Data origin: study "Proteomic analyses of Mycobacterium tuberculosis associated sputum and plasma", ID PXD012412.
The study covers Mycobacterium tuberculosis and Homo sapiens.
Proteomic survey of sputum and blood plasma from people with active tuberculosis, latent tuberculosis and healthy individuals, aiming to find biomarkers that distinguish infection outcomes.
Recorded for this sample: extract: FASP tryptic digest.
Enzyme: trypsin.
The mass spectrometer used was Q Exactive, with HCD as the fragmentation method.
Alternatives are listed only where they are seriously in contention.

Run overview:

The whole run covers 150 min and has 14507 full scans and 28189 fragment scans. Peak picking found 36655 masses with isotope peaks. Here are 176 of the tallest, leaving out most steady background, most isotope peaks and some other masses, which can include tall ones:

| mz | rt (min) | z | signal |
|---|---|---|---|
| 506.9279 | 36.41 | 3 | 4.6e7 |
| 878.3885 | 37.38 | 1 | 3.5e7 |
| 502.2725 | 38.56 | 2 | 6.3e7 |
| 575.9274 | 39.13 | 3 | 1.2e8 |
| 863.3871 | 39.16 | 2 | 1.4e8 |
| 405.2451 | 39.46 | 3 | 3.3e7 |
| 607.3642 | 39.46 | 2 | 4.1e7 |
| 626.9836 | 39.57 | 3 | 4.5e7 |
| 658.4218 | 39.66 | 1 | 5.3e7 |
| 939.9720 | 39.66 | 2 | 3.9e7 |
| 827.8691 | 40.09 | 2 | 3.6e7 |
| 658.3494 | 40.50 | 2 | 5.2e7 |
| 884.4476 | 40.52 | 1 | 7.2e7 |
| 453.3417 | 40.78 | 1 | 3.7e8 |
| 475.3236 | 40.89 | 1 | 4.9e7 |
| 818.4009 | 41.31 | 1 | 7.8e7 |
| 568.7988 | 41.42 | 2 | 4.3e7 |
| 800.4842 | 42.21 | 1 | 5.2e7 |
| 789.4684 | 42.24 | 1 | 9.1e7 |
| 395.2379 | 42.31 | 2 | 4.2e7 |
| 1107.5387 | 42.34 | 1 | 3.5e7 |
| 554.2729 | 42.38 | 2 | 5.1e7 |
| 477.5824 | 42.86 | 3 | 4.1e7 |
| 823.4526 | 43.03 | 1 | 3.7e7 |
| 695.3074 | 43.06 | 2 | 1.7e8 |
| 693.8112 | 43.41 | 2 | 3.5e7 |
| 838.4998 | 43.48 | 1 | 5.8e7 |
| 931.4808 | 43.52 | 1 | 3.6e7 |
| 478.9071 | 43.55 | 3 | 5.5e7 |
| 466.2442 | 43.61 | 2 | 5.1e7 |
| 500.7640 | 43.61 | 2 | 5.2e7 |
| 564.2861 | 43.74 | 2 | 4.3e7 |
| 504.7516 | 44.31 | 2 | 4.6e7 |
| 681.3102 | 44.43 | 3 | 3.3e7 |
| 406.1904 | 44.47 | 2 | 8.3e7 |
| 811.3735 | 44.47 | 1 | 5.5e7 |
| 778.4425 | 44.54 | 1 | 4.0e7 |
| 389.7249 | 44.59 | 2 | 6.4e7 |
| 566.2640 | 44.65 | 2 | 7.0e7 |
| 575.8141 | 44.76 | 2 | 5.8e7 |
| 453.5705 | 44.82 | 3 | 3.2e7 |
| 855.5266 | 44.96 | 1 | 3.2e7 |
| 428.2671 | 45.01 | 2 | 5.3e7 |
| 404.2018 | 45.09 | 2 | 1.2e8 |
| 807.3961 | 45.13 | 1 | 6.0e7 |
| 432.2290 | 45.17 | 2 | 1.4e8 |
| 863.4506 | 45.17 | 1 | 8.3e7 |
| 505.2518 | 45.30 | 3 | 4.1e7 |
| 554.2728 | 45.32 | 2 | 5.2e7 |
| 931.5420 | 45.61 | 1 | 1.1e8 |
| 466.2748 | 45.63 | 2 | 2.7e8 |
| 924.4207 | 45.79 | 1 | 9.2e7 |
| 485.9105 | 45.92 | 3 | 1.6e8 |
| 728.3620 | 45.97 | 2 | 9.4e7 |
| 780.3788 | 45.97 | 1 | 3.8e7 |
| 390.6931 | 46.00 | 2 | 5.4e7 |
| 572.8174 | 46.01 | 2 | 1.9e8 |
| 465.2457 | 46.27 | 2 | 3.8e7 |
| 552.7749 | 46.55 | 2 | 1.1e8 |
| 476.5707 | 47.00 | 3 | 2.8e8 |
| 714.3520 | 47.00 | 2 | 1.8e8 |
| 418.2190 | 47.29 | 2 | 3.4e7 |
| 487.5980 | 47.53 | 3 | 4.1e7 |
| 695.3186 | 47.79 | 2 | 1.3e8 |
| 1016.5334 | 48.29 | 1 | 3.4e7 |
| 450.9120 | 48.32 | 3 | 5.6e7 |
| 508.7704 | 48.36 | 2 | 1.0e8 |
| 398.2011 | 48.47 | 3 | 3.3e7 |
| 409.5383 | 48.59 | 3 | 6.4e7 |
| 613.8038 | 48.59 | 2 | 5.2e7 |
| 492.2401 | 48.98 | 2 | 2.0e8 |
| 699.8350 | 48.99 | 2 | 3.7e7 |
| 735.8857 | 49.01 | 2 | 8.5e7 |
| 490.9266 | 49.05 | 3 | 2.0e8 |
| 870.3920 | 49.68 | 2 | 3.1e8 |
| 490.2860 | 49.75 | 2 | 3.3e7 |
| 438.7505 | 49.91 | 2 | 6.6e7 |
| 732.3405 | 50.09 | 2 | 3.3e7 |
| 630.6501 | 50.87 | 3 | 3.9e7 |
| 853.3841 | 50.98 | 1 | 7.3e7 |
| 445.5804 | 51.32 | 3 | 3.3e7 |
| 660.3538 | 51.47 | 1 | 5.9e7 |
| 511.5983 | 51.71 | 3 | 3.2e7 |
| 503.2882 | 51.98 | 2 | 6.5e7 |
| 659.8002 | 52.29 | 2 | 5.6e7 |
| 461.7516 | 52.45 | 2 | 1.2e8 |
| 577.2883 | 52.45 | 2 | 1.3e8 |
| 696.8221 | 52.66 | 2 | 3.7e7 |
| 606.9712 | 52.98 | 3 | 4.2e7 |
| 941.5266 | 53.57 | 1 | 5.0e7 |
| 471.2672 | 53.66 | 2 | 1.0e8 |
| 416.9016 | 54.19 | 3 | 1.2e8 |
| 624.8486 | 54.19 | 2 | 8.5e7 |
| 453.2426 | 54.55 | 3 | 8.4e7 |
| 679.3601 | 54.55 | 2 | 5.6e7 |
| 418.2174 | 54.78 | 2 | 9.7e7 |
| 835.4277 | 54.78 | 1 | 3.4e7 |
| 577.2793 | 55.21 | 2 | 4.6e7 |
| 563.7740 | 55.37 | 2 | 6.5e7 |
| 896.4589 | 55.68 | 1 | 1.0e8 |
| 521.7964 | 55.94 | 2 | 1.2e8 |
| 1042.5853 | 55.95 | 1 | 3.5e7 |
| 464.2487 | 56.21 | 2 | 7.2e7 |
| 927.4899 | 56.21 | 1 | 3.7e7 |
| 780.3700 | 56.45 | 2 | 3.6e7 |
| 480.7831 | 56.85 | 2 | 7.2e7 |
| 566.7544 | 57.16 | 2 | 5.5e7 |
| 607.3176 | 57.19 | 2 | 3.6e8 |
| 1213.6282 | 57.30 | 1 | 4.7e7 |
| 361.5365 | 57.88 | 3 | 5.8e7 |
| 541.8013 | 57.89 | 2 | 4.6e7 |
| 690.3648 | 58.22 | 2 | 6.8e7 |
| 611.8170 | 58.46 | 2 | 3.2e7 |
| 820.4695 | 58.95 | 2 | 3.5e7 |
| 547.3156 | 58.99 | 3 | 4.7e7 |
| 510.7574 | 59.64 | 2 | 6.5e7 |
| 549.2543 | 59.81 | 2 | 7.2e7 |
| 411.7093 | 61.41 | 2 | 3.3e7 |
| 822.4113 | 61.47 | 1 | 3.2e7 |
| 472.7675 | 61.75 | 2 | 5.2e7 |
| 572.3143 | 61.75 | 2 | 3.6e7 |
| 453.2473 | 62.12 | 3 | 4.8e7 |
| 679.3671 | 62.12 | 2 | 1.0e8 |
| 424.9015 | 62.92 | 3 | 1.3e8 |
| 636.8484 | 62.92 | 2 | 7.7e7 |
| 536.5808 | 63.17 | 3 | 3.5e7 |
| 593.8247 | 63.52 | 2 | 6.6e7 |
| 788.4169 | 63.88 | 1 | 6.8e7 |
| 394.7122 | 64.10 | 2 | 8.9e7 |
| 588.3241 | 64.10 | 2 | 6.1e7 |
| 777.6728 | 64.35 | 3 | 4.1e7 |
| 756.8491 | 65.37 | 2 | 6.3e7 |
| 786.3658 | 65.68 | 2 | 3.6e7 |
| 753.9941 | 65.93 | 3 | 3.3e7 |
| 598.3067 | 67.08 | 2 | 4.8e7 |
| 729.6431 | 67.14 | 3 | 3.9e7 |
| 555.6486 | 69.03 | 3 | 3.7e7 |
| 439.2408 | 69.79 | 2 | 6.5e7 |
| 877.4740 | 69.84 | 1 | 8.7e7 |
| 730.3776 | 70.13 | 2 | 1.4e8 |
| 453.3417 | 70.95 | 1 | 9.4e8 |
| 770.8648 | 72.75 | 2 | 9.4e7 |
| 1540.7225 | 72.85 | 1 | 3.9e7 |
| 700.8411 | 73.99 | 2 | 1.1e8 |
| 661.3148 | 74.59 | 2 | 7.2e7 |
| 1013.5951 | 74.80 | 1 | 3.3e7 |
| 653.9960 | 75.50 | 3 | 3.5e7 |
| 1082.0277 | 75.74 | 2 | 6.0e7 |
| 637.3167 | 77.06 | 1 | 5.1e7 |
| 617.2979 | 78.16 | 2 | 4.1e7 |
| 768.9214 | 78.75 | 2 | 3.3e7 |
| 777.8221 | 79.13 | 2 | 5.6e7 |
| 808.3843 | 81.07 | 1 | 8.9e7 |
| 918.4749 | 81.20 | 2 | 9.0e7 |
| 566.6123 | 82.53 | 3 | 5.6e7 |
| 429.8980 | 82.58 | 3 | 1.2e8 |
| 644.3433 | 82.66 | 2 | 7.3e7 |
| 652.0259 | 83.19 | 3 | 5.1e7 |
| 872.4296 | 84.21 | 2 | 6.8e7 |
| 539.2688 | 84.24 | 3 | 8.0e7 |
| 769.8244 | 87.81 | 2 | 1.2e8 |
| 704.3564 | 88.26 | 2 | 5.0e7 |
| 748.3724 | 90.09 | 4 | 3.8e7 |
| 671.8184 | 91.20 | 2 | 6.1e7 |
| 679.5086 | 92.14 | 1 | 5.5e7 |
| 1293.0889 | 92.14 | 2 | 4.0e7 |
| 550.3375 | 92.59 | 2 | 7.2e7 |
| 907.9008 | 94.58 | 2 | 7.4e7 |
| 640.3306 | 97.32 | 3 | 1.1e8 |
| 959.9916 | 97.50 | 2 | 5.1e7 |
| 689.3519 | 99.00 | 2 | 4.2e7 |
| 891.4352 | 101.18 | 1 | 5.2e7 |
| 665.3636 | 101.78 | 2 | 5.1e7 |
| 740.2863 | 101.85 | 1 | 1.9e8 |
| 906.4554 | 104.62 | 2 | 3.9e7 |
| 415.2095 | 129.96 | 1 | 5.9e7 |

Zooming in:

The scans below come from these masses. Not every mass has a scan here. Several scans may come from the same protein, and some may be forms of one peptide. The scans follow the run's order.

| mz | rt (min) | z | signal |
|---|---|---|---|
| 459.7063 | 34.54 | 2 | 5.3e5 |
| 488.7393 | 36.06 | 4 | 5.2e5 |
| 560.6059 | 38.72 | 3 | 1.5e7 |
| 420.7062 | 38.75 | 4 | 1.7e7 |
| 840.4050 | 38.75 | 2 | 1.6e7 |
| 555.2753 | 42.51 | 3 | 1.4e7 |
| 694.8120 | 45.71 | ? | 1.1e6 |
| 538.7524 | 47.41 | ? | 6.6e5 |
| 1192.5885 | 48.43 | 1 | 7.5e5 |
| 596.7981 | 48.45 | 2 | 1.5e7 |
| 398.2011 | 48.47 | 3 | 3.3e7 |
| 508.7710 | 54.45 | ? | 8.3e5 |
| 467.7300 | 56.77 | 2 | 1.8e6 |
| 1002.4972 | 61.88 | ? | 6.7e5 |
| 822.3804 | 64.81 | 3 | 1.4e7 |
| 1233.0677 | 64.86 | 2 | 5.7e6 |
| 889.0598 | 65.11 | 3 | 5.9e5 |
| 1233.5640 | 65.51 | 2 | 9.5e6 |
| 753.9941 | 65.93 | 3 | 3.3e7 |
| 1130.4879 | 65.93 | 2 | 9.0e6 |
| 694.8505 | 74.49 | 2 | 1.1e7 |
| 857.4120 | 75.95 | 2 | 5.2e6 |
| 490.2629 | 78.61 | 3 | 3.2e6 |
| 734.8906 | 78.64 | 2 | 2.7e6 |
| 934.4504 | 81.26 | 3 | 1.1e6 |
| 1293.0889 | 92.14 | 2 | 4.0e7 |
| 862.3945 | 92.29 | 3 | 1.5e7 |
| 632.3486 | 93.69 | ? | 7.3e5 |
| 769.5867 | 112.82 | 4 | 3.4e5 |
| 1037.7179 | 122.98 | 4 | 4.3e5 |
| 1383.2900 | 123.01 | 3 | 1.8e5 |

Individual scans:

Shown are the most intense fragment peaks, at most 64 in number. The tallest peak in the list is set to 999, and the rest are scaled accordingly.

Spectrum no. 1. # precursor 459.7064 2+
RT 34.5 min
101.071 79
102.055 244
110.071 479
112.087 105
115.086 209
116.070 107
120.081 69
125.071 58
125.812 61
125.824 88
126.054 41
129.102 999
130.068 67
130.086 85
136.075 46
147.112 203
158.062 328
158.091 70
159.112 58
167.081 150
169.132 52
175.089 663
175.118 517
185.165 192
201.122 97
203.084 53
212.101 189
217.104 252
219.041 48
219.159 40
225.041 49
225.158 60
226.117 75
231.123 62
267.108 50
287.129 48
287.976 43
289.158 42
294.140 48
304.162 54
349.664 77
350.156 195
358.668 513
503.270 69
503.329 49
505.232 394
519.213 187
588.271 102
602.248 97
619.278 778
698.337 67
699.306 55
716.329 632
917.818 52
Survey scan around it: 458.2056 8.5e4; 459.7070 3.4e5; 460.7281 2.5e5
Ion assignments: 619.278 y5+; 175.089 a2+; 716.329 y6+; 175.118 y1+; 358.668 y6++; 505.232 y4+; 102.055 immonium E; 350.156 y6-NH3++; 212.101 internal-PN; 112.087 immonium R-NH3; 602.248 y5-NH3+; 349.664 y6-H2O++; 158.091 y1-NH3+; 699.306 y6-NH3+; 304.162 y2+; 203.084 b2+
Top hit: CVPNSNER
Match probability: 98%

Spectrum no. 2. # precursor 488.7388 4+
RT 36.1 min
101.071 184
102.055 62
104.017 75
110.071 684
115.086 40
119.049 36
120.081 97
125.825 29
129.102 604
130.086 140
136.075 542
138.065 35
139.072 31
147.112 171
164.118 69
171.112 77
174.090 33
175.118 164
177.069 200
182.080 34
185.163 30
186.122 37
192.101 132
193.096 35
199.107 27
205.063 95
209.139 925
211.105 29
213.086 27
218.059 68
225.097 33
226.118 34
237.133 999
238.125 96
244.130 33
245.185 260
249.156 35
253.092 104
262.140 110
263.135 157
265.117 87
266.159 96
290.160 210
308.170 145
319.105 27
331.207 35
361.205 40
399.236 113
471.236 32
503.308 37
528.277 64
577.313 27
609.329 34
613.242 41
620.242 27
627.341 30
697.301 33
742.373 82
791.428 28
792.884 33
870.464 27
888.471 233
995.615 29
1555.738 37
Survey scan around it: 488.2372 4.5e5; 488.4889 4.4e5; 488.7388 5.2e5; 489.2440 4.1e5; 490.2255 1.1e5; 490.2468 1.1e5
Ion assignments: 110.071 immonium H; 129.102 y1-H2O+; 136.075 immonium Y; 888.471 y8+; 147.112 y1+; 130.086 y1-NH3+; 262.140 y2+; 265.117 b2+; 528.277 internal-PSNTK; 361.205 y3+; 792.884 y14++; 244.130 y2-H2O+; 627.341 internal-PSNTKV; 791.428 y7+; 577.313 y10++; 319.105 internal-TCN; 870.464 y8-H2O+
Top hit: TYTCNVDHKPSNTKVDK via the M+2 peak
Match probability: 98%

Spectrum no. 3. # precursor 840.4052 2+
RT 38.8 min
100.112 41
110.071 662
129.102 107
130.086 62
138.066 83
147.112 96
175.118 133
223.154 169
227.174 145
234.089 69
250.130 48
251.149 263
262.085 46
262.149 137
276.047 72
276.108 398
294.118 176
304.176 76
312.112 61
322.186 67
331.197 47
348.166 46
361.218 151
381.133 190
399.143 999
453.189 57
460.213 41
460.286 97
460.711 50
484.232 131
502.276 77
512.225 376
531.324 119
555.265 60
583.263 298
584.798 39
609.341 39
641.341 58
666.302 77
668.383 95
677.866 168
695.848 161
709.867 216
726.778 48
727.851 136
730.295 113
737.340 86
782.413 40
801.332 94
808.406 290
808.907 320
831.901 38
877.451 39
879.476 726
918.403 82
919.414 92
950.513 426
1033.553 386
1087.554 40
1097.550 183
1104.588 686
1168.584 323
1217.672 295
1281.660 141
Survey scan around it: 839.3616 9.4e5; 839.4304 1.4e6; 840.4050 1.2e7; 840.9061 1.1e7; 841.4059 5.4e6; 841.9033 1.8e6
Ion assignments: 399.143 b3+; 879.476 y8+; 1104.588 y11-CH4SO+; 110.071 immonium H; 950.513 y9+; 1033.553 y10-CH4SO+; 512.225 b4+; 1168.584 y11+; 808.907 precursor-CH4SO++ M+1; 583.263 b5+; 1217.672 y12-CH4SO+; 808.406 precursor-CH4SO++; 251.149 internal-HL; 709.867 y13++; 381.133 b3-H2O+; 1097.550 y10+; 223.154 internal-HL-CO; 677.866 y13-CH4SO++; 361.218 y3+; 1281.660 y12+; 262.149 y2+; 175.118 y1+; 484.232 a4+; 531.324 y5+; 730.295 b6+; 460.286 y4+; 668.383 y6+; 801.332 b7+; 737.340 b7-CH4SO+; 666.302 b6-CH4SO+; 234.089 a2+; 322.186 internal-HLA; 312.112 internal-C(pam)H; 555.265 a5+; 641.341 y12++; 262.085 b2+; 782.413 y7+; 584.798 y11++; 609.341 y12-CH4SO++; 831.901 precursor-NH3++
Top hit: SC(pam)HLAM(ox)APNHAVVSR
Match probability: 75%
Not ruled out: another sequence or form, 25%

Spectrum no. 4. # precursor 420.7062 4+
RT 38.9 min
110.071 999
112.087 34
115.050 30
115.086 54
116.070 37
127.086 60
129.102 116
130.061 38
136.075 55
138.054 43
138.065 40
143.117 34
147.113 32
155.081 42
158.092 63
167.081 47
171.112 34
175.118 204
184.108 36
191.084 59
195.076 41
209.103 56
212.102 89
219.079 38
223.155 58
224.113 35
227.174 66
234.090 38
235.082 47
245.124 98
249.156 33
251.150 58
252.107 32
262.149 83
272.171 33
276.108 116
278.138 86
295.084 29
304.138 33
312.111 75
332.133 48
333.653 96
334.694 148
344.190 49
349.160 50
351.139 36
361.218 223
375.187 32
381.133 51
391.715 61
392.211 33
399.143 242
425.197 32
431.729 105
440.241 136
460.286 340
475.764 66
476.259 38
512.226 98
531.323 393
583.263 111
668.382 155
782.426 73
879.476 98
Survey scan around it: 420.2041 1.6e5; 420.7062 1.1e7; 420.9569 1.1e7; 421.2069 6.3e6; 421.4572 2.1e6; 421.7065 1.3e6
Ion assignments: 110.071 immonium H; 531.323 y5+; 460.286 y4+; 399.143 b3+; 361.218 y3+; 175.118 y1+; 668.382 y6+; 334.694 y6++; 440.241 y8++; 583.263 b5+; 431.729 y8-NH3++; 879.476 y8+; 245.124 y2-NH3+; 512.226 b4+; 212.102 internal-PN; 262.149 y2+; 312.111 internal-C(pam)H; 782.426 y7+; 475.764 y9++; 158.092 y1-NH3+; 391.715 y7++; 191.084 internal-AM(ox)-CO; 251.150 internal-HL; 223.155 internal-HL-CO; 209.103 internal-HA; 381.133 b3-H2O+; 349.160 internal-PNH; 344.190 y3-NH3+; 234.090 a2+; 219.079 internal-AM(ox); 184.108 internal-PN-CO; 224.113 internal-NH-CO; 171.112 internal-AV; 143.117 internal-AV-CO; 112.087 immonium R-NH3; 252.107 internal-NH; 425.197 internal-C(pam)HL
Top hit: SC(pam)HLAM(ox)APNHAVVSR
Match probability: 70%
Not ruled out: another sequence or form, 30%

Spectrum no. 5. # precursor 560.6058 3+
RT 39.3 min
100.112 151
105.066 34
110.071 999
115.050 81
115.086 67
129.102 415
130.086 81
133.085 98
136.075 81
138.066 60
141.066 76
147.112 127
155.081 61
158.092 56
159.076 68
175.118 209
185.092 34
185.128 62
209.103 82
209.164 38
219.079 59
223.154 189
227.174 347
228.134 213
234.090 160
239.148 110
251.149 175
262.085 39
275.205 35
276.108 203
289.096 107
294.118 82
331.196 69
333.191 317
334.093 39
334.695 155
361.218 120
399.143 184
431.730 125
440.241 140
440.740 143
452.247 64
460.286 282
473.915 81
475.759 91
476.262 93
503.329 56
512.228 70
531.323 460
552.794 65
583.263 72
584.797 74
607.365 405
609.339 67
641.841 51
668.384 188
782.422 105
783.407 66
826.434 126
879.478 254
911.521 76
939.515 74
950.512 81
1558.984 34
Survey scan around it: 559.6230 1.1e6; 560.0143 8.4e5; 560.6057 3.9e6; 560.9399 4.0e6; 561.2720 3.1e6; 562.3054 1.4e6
Ion assignments: 110.071 immonium H; 531.323 y5+; 460.286 y4+; 879.478 y8+; 175.118 y1+; 223.154 internal-HL-CO; 668.384 y6+; 399.143 b3+; 251.149 internal-HL; 234.090 a2+; 334.695 y6++; 440.740 y8++ M+1; 440.241 y8++; 431.730 y8-NH3++; 361.218 y3+; 782.422 y7+; 476.262 y9++ M+1; 475.759 y9++; 209.103 internal-HA; 950.512 y9+; 584.797 y11++; 583.263 b5+; 512.228 b4+; 552.794 y11-CH4SO++; 185.128 internal-LA; 219.079 internal-AM(ox); 158.092 y1-NH3+; 262.085 b2+
Top hit: SC(pam)HLAM(ox)APNHAVVSR
Match probability: 60%
Not ruled out: another sequence or form, 40%

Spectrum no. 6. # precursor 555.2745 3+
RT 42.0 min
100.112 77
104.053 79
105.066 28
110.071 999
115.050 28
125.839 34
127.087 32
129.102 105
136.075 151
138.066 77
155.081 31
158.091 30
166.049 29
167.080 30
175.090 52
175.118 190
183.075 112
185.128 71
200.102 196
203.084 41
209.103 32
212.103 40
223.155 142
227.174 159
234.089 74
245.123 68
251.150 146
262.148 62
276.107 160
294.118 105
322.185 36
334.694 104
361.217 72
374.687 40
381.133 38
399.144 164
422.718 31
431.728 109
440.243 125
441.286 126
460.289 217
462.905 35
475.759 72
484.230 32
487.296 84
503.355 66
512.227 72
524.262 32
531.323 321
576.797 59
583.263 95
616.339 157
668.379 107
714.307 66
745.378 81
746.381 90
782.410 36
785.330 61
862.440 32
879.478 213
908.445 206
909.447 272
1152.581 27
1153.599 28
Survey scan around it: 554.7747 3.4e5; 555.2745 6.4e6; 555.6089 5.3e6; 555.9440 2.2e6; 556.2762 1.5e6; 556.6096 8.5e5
Ion assignments: 110.071 immonium H; 531.323 y5+; 460.289 y4+; 879.478 y8+; 175.118 y1+; 399.144 b3+; 251.150 internal-HL; 223.155 internal-HL-CO; 440.243 y8++; 431.728 y8-NH3++; 668.379 y6+; 334.694 y6++; 583.263 b5+; 104.053 immonium M; 234.089 a2+; 512.227 b4+; 361.217 y3+; 475.759 y9++; 185.128 internal-LA; 245.123 y2-NH3+; 714.307 b6+; 262.148 y2+; 785.330 b7+; 576.797 y11++; 175.090 internal-AM-CO; 203.084 internal-AM; 212.103 internal-PN; 381.133 b3-H2O+; 322.185 internal-HLA; 209.103 internal-HA; 484.230 a4+; 862.440 y8-NH3+; 158.091 y1-NH3+; 1152.581 y11+
Top hit: SC(pam)HLAMAPNHAVVSR
Match probability: 70%
Not ruled out: another sequence or form, 30%

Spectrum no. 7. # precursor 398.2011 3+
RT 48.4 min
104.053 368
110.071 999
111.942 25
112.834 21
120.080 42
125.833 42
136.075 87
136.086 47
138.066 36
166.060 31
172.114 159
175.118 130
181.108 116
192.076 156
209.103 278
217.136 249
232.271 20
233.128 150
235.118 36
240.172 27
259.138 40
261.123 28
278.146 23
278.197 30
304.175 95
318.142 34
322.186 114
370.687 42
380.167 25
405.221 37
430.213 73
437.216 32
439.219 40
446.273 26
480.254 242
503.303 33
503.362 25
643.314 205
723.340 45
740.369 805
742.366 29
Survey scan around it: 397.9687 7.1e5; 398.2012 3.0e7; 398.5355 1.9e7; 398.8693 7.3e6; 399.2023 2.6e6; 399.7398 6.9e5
Ion assignments: 110.071 immonium H; 740.369 y6+; 104.053 immonium M; 209.103 internal-AH; 217.136 a2+; 480.254 y4+; 643.314 y5+; 233.128 internal-PY-CO; 175.118 y1+; 181.108 internal-AH-CO; 322.186 internal-LAH; 136.075 immonium Y; 430.213 y7-H2O++; 723.340 y6-NH3+; 120.080 immonium F; 370.687 y6++; 439.219 y7++; 259.138 y2-NH3+; 405.221 y3-H2O+; 235.118 internal-HP; 318.142 internal-PYG; 261.123 internal-PY
Top hit: MLAHPYGFTR
Match probability: 99%

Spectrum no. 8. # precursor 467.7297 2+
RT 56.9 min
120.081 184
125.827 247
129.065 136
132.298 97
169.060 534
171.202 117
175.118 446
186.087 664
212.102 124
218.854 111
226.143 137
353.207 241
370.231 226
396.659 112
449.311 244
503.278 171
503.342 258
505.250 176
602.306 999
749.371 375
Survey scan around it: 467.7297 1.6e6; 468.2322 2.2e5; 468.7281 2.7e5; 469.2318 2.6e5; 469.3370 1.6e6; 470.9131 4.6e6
Ion assignments: 602.306 y5+; 186.087 b2+; 169.060 b2-NH3+; 175.118 y1+; 749.371 y6+; 120.081 immonium F; 505.250 y4+; 212.102 internal-PN
Top hit: GQFPNLCR
Match probability: 99%

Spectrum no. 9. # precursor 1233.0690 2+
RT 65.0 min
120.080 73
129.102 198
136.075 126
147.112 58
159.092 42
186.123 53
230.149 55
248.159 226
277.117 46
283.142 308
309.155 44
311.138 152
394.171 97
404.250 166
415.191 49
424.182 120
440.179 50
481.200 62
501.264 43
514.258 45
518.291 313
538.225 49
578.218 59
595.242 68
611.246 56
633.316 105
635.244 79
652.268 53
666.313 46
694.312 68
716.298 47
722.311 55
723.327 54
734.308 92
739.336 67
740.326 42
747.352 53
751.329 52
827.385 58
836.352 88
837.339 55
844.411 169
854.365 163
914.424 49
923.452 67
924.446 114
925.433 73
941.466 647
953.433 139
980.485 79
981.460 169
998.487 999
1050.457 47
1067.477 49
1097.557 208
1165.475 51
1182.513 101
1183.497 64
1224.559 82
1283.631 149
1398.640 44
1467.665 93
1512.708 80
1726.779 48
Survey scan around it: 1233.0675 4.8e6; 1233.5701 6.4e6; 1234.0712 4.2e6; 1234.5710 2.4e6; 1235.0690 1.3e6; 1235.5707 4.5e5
Ion assignments: 998.487 y10+; 941.466 y9+; 518.291 y5+; 283.142 a2+; 248.159 y2+; 1097.557 y11+; 129.102 y1-H2O+; 981.460 y10-NH3+; 844.411 y8+; 404.250 y4+; 854.365 b7+; 311.138 b2+; 1283.631 y12+; 953.433 b8+; 136.075 immonium Y; 424.182 internal-PPND; 924.446 y9-NH3+; 633.316 y6+; 1182.513 b10+; 1467.665 b12+; 836.352 b7-H2O+; 1224.559 precursor-NH3++; 1512.708 y14+; 980.485 y10-H2O+; 925.433 a8+; 120.080 immonium F; 595.242 internal-PPNDNG; 739.336 b6+; 923.452 y9-H2O+; 147.112 y1+; 827.385 y8-NH3+; 611.246 b5+; 230.149 y2-H2O+; 837.339 b7-NH3+; 722.311 b6-NH3+; 186.123 internal-GK; 747.352 y7+; 1165.475 b10-NH3+; 440.179 b3+; 1067.477 b9+; 415.191 internal-NGKD; 538.225 internal-PPNDN; 1726.779 y16+; 1050.457 b9-NH3+; 277.117 internal-FE; 309.155 internal-PPN; 1398.640 y13+; 501.264 y5-NH3+; 159.092 immonium W
Top hit: YFENGKDVNDWVGPPNDNGVTK
Match probability: 99%

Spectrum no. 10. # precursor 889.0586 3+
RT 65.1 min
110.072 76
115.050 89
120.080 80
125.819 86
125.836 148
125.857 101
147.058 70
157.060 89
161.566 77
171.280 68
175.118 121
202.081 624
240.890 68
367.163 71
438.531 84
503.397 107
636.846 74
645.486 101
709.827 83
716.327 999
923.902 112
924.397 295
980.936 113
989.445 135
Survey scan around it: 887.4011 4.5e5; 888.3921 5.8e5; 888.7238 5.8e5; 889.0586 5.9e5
Ion assignments: -
Top hit: no confident match

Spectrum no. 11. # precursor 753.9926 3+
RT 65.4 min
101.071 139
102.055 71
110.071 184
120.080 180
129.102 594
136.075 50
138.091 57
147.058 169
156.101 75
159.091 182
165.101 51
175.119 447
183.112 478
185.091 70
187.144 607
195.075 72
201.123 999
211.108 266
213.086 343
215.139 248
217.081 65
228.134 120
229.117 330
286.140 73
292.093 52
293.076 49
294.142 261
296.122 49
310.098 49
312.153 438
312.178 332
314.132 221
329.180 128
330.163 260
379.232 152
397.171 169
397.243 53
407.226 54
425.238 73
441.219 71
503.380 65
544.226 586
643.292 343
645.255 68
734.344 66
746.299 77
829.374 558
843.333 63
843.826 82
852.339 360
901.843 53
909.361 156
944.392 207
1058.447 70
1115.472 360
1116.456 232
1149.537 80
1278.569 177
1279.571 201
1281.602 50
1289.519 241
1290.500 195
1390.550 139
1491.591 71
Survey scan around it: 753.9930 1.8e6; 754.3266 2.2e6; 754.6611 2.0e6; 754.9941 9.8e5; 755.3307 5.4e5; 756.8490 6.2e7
Ion assignments: 201.123 a2+; 187.144 internal-TI-CO; 544.226 y4+; 829.374 y6+; 175.119 y1+; 312.153 b3-H2O+; 1115.472 y9+; 852.339 y14++; 643.292 y5+; 213.086 internal-PD; 312.178 y2+; 229.117 b2+; 211.108 b2-H2O+; 330.163 b3+; 215.139 internal-TI; 1289.519 y10+; 314.132 internal-PDT; 944.392 y7+; 110.071 immonium H; 159.091 immonium W; 909.361 y15++; 1390.550 y11+; 329.180 internal-TIN; 228.134 internal-IN; 843.826 y14-NH3++; 746.299 y12++; 425.238 b4-H2O+; 441.219 y3+; 102.055 a1+; 1491.591 y12+; 1058.447 y8+; 185.091 internal-PD-CO; 645.255 y10++; 217.081 internal-DT; 843.333 y14-H2O++; 296.122 internal-PDT-H2O
Top hit: EVTINPDTTC(pam)GNDWVCEHR
Match probability: 90%

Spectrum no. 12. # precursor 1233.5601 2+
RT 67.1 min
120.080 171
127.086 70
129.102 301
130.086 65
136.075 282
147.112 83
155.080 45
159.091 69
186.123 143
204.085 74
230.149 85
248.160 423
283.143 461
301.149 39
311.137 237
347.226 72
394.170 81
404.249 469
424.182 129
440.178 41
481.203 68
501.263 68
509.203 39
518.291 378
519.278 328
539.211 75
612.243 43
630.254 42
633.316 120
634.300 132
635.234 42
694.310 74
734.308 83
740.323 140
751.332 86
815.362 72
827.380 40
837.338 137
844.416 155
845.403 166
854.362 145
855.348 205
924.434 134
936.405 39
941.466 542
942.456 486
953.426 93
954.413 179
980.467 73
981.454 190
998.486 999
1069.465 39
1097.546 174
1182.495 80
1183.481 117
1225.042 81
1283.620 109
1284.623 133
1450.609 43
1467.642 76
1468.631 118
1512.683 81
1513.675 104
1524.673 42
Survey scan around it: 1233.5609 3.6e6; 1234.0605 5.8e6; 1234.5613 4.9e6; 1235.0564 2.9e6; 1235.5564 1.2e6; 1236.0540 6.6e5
Compared with scan 9, this peptide measures about 0.98 Da heavier. The peaks in common include scan 9's y5+, y6+, y8+, y9+, y10+, y11+, y12+ and y14+. Shifted by that mass: that scan's b6+ to 740.323, b7+ to 855.348, b8+ to 954.413, b10+ to 1183.481, b12+ to 1468.631.
Ion assignments: 998.486 y10+; 941.466 y9+; 404.249 y4+; 283.143 a2+; 248.160 y2+; 518.291 y5+; 129.102 y1-H2O+; 136.075 immonium Y; 311.137 b2+; 855.348 b7+; 981.454 y10-NH3+; 954.413 b8+; 1097.546 y11+; 120.080 immonium F; 844.416 y8+; 186.123 internal-GK; 740.323 b6+; 837.338 b7-H2O+; 924.434 y9-NH3+; 1284.623 y12+ M+1; 424.182 internal-PPND; 633.316 y6+; 1468.631 b12+; 1183.481 b10+; 1283.620 y12+; 1513.675 y14+ M+1; 230.149 y2-H2O+; 147.112 y1+; 1225.042 precursor-NH3++; 1512.683 y14+; 980.467 y10-H2O+; 347.226 y3+; 127.086 internal-GP-CO; 159.091 immonium W; 501.263 y5-NH3+; 130.086 y1-NH3+; 155.080 internal-GP; 1450.609 b12-H2O+; 440.178 b3+; 827.380 y8-NH3+; 936.405 b8-H2O+; 301.149 internal-N(deam)GK
Top hit: YFEN(deam)GKDVNDWVGPPNDNGVTK
Match probability: 98%

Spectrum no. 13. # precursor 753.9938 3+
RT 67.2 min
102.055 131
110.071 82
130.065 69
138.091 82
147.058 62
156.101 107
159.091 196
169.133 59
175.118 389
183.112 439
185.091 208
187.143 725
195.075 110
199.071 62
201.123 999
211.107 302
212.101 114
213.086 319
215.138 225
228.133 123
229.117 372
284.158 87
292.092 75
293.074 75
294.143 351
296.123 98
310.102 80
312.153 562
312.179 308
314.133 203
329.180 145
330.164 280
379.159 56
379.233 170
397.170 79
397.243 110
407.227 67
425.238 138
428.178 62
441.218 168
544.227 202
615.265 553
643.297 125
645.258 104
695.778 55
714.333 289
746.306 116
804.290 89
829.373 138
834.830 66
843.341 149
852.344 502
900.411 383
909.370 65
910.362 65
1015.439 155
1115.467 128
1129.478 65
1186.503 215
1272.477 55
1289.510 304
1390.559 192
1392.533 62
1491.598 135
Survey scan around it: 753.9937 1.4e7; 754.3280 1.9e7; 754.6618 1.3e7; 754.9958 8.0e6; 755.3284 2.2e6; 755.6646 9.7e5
The same precursor as scan 11, but 2 min later. A modification may sit on another residue here, which would move the fragments between the two sites. The peaks in common include scan 11's y3+, y10+, y10++, y11+, y12+, y12++, y14++ and y15++.
Ion assignments: 201.123 a2+; 187.143 internal-TI-CO; 312.153 b3-H2O+; 615.265 y4+; 852.344 y14++; 175.118 y1+; 900.411 y6+; 229.117 b2+; 213.086 internal-PD; 312.179 y2+; 1289.510 y10+; 211.107 b2-H2O+; 714.333 y5+; 330.164 b3+; 215.138 internal-TI; 1186.503 y9+; 185.091 internal-PD-CO; 314.133 internal-PDT; 159.091 immonium W; 1390.559 y11+; 441.218 y3+; 1015.439 y7+; 843.341 y14-H2O++; 329.180 internal-TIN; 425.238 b4-H2O+; 1491.598 y12+; 102.055 a1+; 228.133 internal-IN; 746.306 y12++; 212.101 internal-NP; 645.258 y10++; 296.123 internal-PDT-H2O; 110.071 immonium H; 1129.478 y8+; 909.370 y15++; 428.178 internal-NPDT; 1272.477 y10-NH3+; 695.778 y11++
Top hit: EVTINPDTTCGNDWVC(pam)EHR
Match probability: 75%
Not ruled out: another sequence or form, 25%

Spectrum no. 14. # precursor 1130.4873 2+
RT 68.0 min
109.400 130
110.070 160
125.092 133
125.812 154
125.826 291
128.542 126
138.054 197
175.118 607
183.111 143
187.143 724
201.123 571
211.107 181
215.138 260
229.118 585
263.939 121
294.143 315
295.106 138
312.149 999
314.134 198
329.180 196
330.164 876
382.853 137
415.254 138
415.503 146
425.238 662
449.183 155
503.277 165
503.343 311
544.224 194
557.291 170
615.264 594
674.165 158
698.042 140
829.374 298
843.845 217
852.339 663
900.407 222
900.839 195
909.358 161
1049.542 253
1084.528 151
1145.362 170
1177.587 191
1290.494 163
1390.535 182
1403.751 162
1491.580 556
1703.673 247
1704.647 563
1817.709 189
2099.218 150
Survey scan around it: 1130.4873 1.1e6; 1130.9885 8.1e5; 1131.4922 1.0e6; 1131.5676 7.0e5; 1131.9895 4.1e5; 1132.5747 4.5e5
Ion assignments: 312.149 b3-H2O+; 330.164 b3+; 187.143 internal-TI-CO; 852.339 y14++; 425.238 b4-H2O+; 175.118 y1+; 615.264 y4+; 229.118 b2+; 201.123 a2+; 1491.580 y12+; 215.138 internal-TI; 1703.673 y14+; 900.407 y6+; 843.845 y14-NH3++; 314.134 internal-PDT; 329.180 internal-TIN; 900.839 y15-NH3++; 1817.709 y15+; 1390.535 y11+; 211.107 b2-H2O+; 557.291 b5+; 909.358 y15++; 110.070 immonium H
Top hit: EVTINPDTTCGNDWVC(pam)EHR
Match probability: 35%
Not ruled out: another sequence or form, 65%

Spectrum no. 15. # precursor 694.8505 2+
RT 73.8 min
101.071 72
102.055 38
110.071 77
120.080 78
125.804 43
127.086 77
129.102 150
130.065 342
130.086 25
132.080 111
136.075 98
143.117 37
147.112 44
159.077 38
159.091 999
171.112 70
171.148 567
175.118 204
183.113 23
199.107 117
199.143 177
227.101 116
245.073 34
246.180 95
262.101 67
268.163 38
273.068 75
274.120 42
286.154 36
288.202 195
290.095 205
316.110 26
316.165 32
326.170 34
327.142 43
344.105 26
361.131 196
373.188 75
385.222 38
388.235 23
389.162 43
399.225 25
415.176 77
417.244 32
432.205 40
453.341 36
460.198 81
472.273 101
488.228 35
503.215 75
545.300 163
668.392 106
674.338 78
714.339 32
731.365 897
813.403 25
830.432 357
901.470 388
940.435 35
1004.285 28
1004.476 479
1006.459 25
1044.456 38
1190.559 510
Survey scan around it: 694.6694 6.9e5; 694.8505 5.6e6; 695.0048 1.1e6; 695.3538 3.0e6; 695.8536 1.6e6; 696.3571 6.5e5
Ion assignments: 159.091 immonium W; 731.365 y6+; 171.148 a2+; 1190.559 y10+; 1004.476 y9+; 901.470 y8+; 830.432 y7+; 290.095 internal-WC; 175.118 y1+; 361.131 internal-WCA; 288.202 y2+; 199.143 b2+; 545.300 y4+; 460.198 internal-VWCA; 674.338 y5+; 101.071 immonium Q; 171.112 internal-AV; 262.101 internal-WC-CO; 389.162 internal-VWC; 274.120 internal-CAV; 102.055 immonium E; 385.222 b3+; 143.117 internal-AV-CO; 286.154 internal-VW; 488.228 b4+; 714.339 y6-NH3+; 417.244 y3+; 813.403 y7-NH3+
Top hit: VVWCAVGEQELR
Match probability: 99%

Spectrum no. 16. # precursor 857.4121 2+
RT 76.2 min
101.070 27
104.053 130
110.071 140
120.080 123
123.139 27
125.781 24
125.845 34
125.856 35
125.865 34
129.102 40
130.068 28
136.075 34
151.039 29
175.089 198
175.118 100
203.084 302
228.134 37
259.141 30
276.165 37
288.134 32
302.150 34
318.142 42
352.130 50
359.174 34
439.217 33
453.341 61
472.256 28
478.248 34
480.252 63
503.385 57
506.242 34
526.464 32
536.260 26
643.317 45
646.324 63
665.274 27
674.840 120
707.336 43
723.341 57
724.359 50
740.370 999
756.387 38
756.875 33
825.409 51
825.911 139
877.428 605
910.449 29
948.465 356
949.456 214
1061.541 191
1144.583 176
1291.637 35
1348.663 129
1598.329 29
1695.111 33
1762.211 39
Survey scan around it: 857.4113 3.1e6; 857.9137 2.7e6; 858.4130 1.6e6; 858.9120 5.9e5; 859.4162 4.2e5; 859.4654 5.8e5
Against scan 7, this peptide measures about 521.23 Da heavier. The peaks in common include scan 7's y1+, y4+, y5+, y6+ and y7++.
Ion assignments: 740.370 y6+; 877.428 y7+; 948.465 y8+; 203.084 b2+; 175.089 a2+; 1061.541 y9+; 1144.583 y10-CH4SO+; 110.071 immonium H; 104.053 immonium M; 120.080 immonium F; 175.118 y1+; 480.252 y4+; 723.341 y6-NH3+; 825.409 precursor-CH4SO++; 352.130 internal-GFM(ox); 643.317 y5+; 318.142 internal-PYG; 276.165 y2+; 228.134 internal-AVG; 478.248 a5+; 136.075 immonium Y; 302.150 b3+; 359.174 b4+; 506.242 b5+; 439.217 y7++; 259.141 y2-NH3+; 536.260 b10++
Top hit: MAVGFM(ox)LAHPYGFTR
Match probability: 99%

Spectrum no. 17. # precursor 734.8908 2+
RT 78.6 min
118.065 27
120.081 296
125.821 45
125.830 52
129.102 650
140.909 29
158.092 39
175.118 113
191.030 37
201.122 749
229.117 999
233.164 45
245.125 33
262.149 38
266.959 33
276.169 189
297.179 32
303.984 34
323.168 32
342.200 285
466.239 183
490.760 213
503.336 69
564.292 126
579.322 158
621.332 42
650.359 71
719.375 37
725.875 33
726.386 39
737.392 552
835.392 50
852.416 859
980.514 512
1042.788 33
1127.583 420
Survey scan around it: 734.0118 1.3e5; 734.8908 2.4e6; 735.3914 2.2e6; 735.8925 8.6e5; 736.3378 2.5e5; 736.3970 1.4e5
Ion assignments: 229.117 b2+; 852.416 y8+; 201.122 a2+; 737.392 y7+; 980.514 y9+; 1127.583 y10+; 120.081 immonium F; 342.200 b3+; 490.760 y9++; 276.169 internal-FK; 466.239 y4+; 579.322 y5+; 564.292 y10++; 175.118 y1+; 650.359 y6+; 835.392 y8-NH3+; 158.092 y1-NH3+; 262.149 y2+; 719.375 y7-H2O+; 245.125 y2-NH3+
Top hit: DLLFKDSAIGFSR
Match probability: 99%

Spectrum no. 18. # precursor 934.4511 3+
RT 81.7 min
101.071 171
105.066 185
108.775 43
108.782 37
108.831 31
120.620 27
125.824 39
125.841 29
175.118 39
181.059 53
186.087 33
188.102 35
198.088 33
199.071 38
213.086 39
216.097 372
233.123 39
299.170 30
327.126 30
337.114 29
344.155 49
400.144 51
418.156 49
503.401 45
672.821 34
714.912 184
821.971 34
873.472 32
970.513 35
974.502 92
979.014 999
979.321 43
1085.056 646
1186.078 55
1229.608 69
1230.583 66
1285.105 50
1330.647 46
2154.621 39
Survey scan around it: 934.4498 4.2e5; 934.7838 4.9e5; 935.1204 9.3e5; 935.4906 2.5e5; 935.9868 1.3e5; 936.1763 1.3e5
Ion assignments: 979.014 y18++; 1085.056 y20++; 216.097 b2+; 714.912 y13++; 101.071 immonium Q; 1229.608 y23++; 1186.078 y22++; 1285.105 y24-NH3++; 418.156 internal-QSSD; 344.155 b3+; 213.086 internal-DP; 175.118 y1+; 199.071 b2-NH3+; 188.102 a2+; 970.513 y18-NH3++; 821.971 y15++; 198.088 b2-H2O+; 873.472 y16++; 327.126 b3-NH3+
Top hit: SQQSSDPDPNCVDRPVEGYLAVAVVR
Match probability: 90%

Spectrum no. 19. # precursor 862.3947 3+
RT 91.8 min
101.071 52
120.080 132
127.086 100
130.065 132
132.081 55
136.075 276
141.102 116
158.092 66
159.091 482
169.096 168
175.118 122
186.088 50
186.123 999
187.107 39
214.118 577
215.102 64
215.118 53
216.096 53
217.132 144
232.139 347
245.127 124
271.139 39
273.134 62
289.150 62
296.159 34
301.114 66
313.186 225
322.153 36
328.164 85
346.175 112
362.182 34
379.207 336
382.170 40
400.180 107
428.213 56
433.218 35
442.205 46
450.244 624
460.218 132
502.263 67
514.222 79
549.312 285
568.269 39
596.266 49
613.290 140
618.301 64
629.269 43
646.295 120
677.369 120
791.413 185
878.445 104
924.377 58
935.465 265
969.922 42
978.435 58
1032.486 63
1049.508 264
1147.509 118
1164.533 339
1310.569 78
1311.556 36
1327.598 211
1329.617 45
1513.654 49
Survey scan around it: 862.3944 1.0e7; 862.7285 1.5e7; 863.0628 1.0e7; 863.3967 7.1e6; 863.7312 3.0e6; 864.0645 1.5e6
Ion assignments: 186.123 a2+; 450.244 y4+; 214.118 b2+; 159.091 immonium W; 232.139 y2+; 1164.533 y11+; 379.207 y3+; 549.312 y5+; 136.075 immonium Y; 935.465 y9+; 1049.508 y10+; 313.186 b3+; 1327.598 y12+; 791.413 y7+; 217.132 internal-PF-CO; 613.290 b6+; 120.080 immonium F; 460.218 internal-PFTN; 245.127 internal-PF; 175.118 y1+; 677.369 y6+; 646.295 internal-PFTNW; 1147.509 y11-NH3+; 346.175 internal-PFT; 400.180 internal-VDGQ; 878.445 y8+; 328.164 internal-PFT-H2O; 1310.569 y12-NH3+; 301.114 internal-DGQ; 158.092 y1-NH3+; 215.102 internal-VD; 1032.486 y10-NH3+; 978.435 y17-NH3++; 428.213 b4+; 216.096 internal-TN; 101.071 immonium Q; 186.088 internal-GQ; 596.266 b6-NH3+; 187.107 internal-VD-CO; 433.218 y4-NH3+; 296.159 b3-NH3+; 362.182 y3-NH3+
Top hit: NVVDGQPFTNWYDNGSNQVAFGR
Match probability: 99%

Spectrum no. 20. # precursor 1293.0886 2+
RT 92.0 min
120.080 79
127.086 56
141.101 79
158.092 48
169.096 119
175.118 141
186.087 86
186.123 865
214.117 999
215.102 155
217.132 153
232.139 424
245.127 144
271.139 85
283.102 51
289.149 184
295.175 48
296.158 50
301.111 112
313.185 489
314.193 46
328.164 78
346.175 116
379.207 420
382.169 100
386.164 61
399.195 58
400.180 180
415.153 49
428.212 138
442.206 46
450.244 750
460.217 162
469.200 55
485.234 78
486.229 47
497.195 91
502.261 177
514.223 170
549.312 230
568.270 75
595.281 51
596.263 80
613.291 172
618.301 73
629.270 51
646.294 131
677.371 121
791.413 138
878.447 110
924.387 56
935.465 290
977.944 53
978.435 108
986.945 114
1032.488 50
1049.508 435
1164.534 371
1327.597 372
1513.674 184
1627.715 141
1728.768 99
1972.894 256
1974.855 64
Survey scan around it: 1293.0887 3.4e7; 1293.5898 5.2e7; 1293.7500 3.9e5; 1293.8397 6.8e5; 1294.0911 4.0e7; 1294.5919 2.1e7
Same neutral mass as scan 19, in a different charge state and at about the same time. The peaks in common include scan 19's y5+, y6+, y7+, y8+, y9+, y10+, y11+ and y12+.
Ion assignments: 214.117 b2+; 186.123 a2+; 450.244 y4+; 313.185 b3+; 1049.508 y10+; 232.139 y2+; 379.207 y3+; 1327.597 y12+; 1164.534 y11+; 935.465 y9+; 1972.894 y17+; 549.312 y5+; 1513.674 y13+; 400.180 internal-VDGQ; 613.291 b6+; 460.217 internal-PFTN; 215.102 internal-VD; 217.132 internal-PF-CO; 245.127 internal-PF; 175.118 y1+; 1627.715 y14+; 791.413 y7+; 428.212 b4+; 646.294 internal-PFTNW; 677.371 y6+; 346.175 internal-PFT; 986.945 y17++; 301.111 internal-DGQ; 878.447 y8+; 978.435 y17-NH3++; 1728.768 y15+; 186.087 internal-GQ; 596.263 b6-NH3+; 120.080 immonium F; 485.234 b5+; 328.164 internal-PFT-H2O; 977.944 y17-H2O++; 595.281 b6-H2O+; 296.158 b3-NH3+; 1032.488 y10-NH3+; 295.175 b3-H2O+; 158.092 y1-NH3+
Top hit: NVVDGQPFTNWYDNGSNQVAFGR
Match probability: 99%

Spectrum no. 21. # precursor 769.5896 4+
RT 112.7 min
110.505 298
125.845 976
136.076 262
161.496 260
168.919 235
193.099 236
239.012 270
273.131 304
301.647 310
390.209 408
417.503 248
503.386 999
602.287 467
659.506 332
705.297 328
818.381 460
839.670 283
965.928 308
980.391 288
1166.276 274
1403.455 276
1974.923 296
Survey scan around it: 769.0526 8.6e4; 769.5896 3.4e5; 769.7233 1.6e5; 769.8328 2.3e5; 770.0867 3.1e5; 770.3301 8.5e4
Ion assignments: 602.287 y5+; 818.381 y7+; 390.209 y3+; 705.297 y6+; 301.647 y5++; 136.076 immonium Y
Top hit: ESTVFEDLSDEAERDEYELLCPDNTR
Match probability: 60%
Not ruled out: another sequence or form, 40%

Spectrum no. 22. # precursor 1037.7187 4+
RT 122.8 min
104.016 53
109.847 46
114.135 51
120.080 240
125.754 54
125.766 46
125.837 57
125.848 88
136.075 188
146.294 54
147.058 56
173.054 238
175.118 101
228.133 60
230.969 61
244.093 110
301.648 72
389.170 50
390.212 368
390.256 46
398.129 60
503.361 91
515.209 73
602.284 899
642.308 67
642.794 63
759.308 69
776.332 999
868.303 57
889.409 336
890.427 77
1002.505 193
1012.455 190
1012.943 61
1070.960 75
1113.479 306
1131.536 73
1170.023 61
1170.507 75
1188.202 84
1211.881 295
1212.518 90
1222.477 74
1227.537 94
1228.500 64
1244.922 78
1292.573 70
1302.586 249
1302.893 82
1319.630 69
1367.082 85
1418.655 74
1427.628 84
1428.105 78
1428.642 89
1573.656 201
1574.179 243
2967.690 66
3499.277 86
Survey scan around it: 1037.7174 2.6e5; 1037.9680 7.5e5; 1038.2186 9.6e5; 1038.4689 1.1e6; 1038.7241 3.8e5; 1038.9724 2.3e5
Ion assignments: 776.332 y6+; 602.284 y5+; 390.212 y3+; 889.409 y7+; 1113.479 y18++; 1211.881 y30+++; 1302.586 b13-NH3+; 120.080 immonium F; 173.054 b2+; 1002.505 b10+; 1012.455 y16++; 136.075 immonium Y; 244.093 b3+; 175.118 y1+; 1227.537 b23++; 1427.628 b26++; 1188.202 y29+++; 1244.922 y31+++; 1418.655 b26-H2O++; 1131.536 b11+; 515.209 b6+; 301.648 y5++; 759.308 y6-NH3+; 1319.630 b13+; 1170.023 y19++; 398.129 b5-H2O+
Top hit: DGAGDVAFIRESTVFEDLSDEAERDEYELLC(pam)PDNTR
Match probability: 90%

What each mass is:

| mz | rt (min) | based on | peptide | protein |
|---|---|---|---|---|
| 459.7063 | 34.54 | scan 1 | CVPNSNER | LTF |
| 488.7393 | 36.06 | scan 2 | TYTCNVDHKPSNTKVDK via the M+2 peak | IGHG2 (or a close relative) |
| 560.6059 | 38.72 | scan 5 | SC(pam)HLAM(ox)APNHAVVSR (uncertain) | LTF, if the peptide is right |
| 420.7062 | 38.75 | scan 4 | SC(pam)HLAM(ox)APNHAVVSR (uncertain) | LTF, if the peptide is right |
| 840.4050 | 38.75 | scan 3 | SC(pam)HLAM(ox)APNHAVVSR (uncertain) | LTF, if the peptide is right |
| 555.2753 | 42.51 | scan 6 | SC(pam)HLAMAPNHAVVSR (uncertain) | LTF, if the peptide is right |
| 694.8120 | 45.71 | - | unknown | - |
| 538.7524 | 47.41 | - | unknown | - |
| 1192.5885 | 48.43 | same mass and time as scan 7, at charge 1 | MLAHPYGFTR | AMY1A (or a close relative) |
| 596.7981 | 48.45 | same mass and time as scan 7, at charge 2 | MLAHPYGFTR | AMY1A (or a close relative) |
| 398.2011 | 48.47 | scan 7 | MLAHPYGFTR | AMY1A (or a close relative) |
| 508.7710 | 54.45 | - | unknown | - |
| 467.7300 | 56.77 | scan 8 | GQFPNLCR | LTF |
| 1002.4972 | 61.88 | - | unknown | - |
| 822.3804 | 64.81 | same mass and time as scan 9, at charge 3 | YFENGKDVNDWVGPPNDNGVTK | AMY1A |
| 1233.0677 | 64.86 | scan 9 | YFENGKDVNDWVGPPNDNGVTK | AMY1A |
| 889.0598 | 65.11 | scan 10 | unknown | - |
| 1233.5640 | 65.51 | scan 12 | YFEN(deam)GKDVNDWVGPPNDNGVTK | AMY1A |
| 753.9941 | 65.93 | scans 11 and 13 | EVTINPDTTC(pam)GNDWVCEHR | AMY1A (or a close relative) |
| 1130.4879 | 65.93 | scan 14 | EVTINPDTTCGNDWVC(pam)EHR (only a guess) | AMY1A (or a close relative), if the peptide is right |
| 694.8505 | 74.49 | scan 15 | VVWCAVGEQELR | LTF |
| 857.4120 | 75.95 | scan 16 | MAVGFM(ox)LAHPYGFTR | AMY1A (or a close relative) |
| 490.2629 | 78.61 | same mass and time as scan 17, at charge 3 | DLLFKDSAIGFSR | LTF |
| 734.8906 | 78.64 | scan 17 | DLLFKDSAIGFSR | LTF |
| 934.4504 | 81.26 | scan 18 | SQQSSDPDPNCVDRPVEGYLAVAVVR | LTF |
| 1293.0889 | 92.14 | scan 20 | NVVDGQPFTNWYDNGSNQVAFGR | AMY1A (or a close relative) |
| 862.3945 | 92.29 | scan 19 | NVVDGQPFTNWYDNGSNQVAFGR | AMY1A (or a close relative) |
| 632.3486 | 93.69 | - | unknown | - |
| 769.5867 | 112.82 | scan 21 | ESTVFEDLSDEAERDEYELLCPDNTR (uncertain) | LTF, if the peptide is right |
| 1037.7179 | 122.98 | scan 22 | DGAGDVAFIRESTVFEDLSDEAERDEYELLC(pam)PDNTR | LTF |
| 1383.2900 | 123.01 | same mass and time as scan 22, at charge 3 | DGAGDVAFIRESTVFEDLSDEAERDEYELLC(pam)PDNTR | LTF |

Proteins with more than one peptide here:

- Scans 1, 8, 15, 17, 18 and 22: 6 peptides of Lactotransferrin (LTF, P02788). These scans cover residues 183-190, 220-255, 316-328, 364-375, 436-461 and 536-543 of its 710 residues. Scans 3, 4, 5, 6 and 21 may belong here too.
- Scans 7, 9, 11, 12, 16, 19 and 20: 5 peptides of Alpha-amylase 1A (AMY1A, P0DUB6). These scans cover residues 338-352, 362-402 and 414-436 of its 511 residues. 4 of the peptides could also come from a close relative. Scans 13 and 14 may belong here too.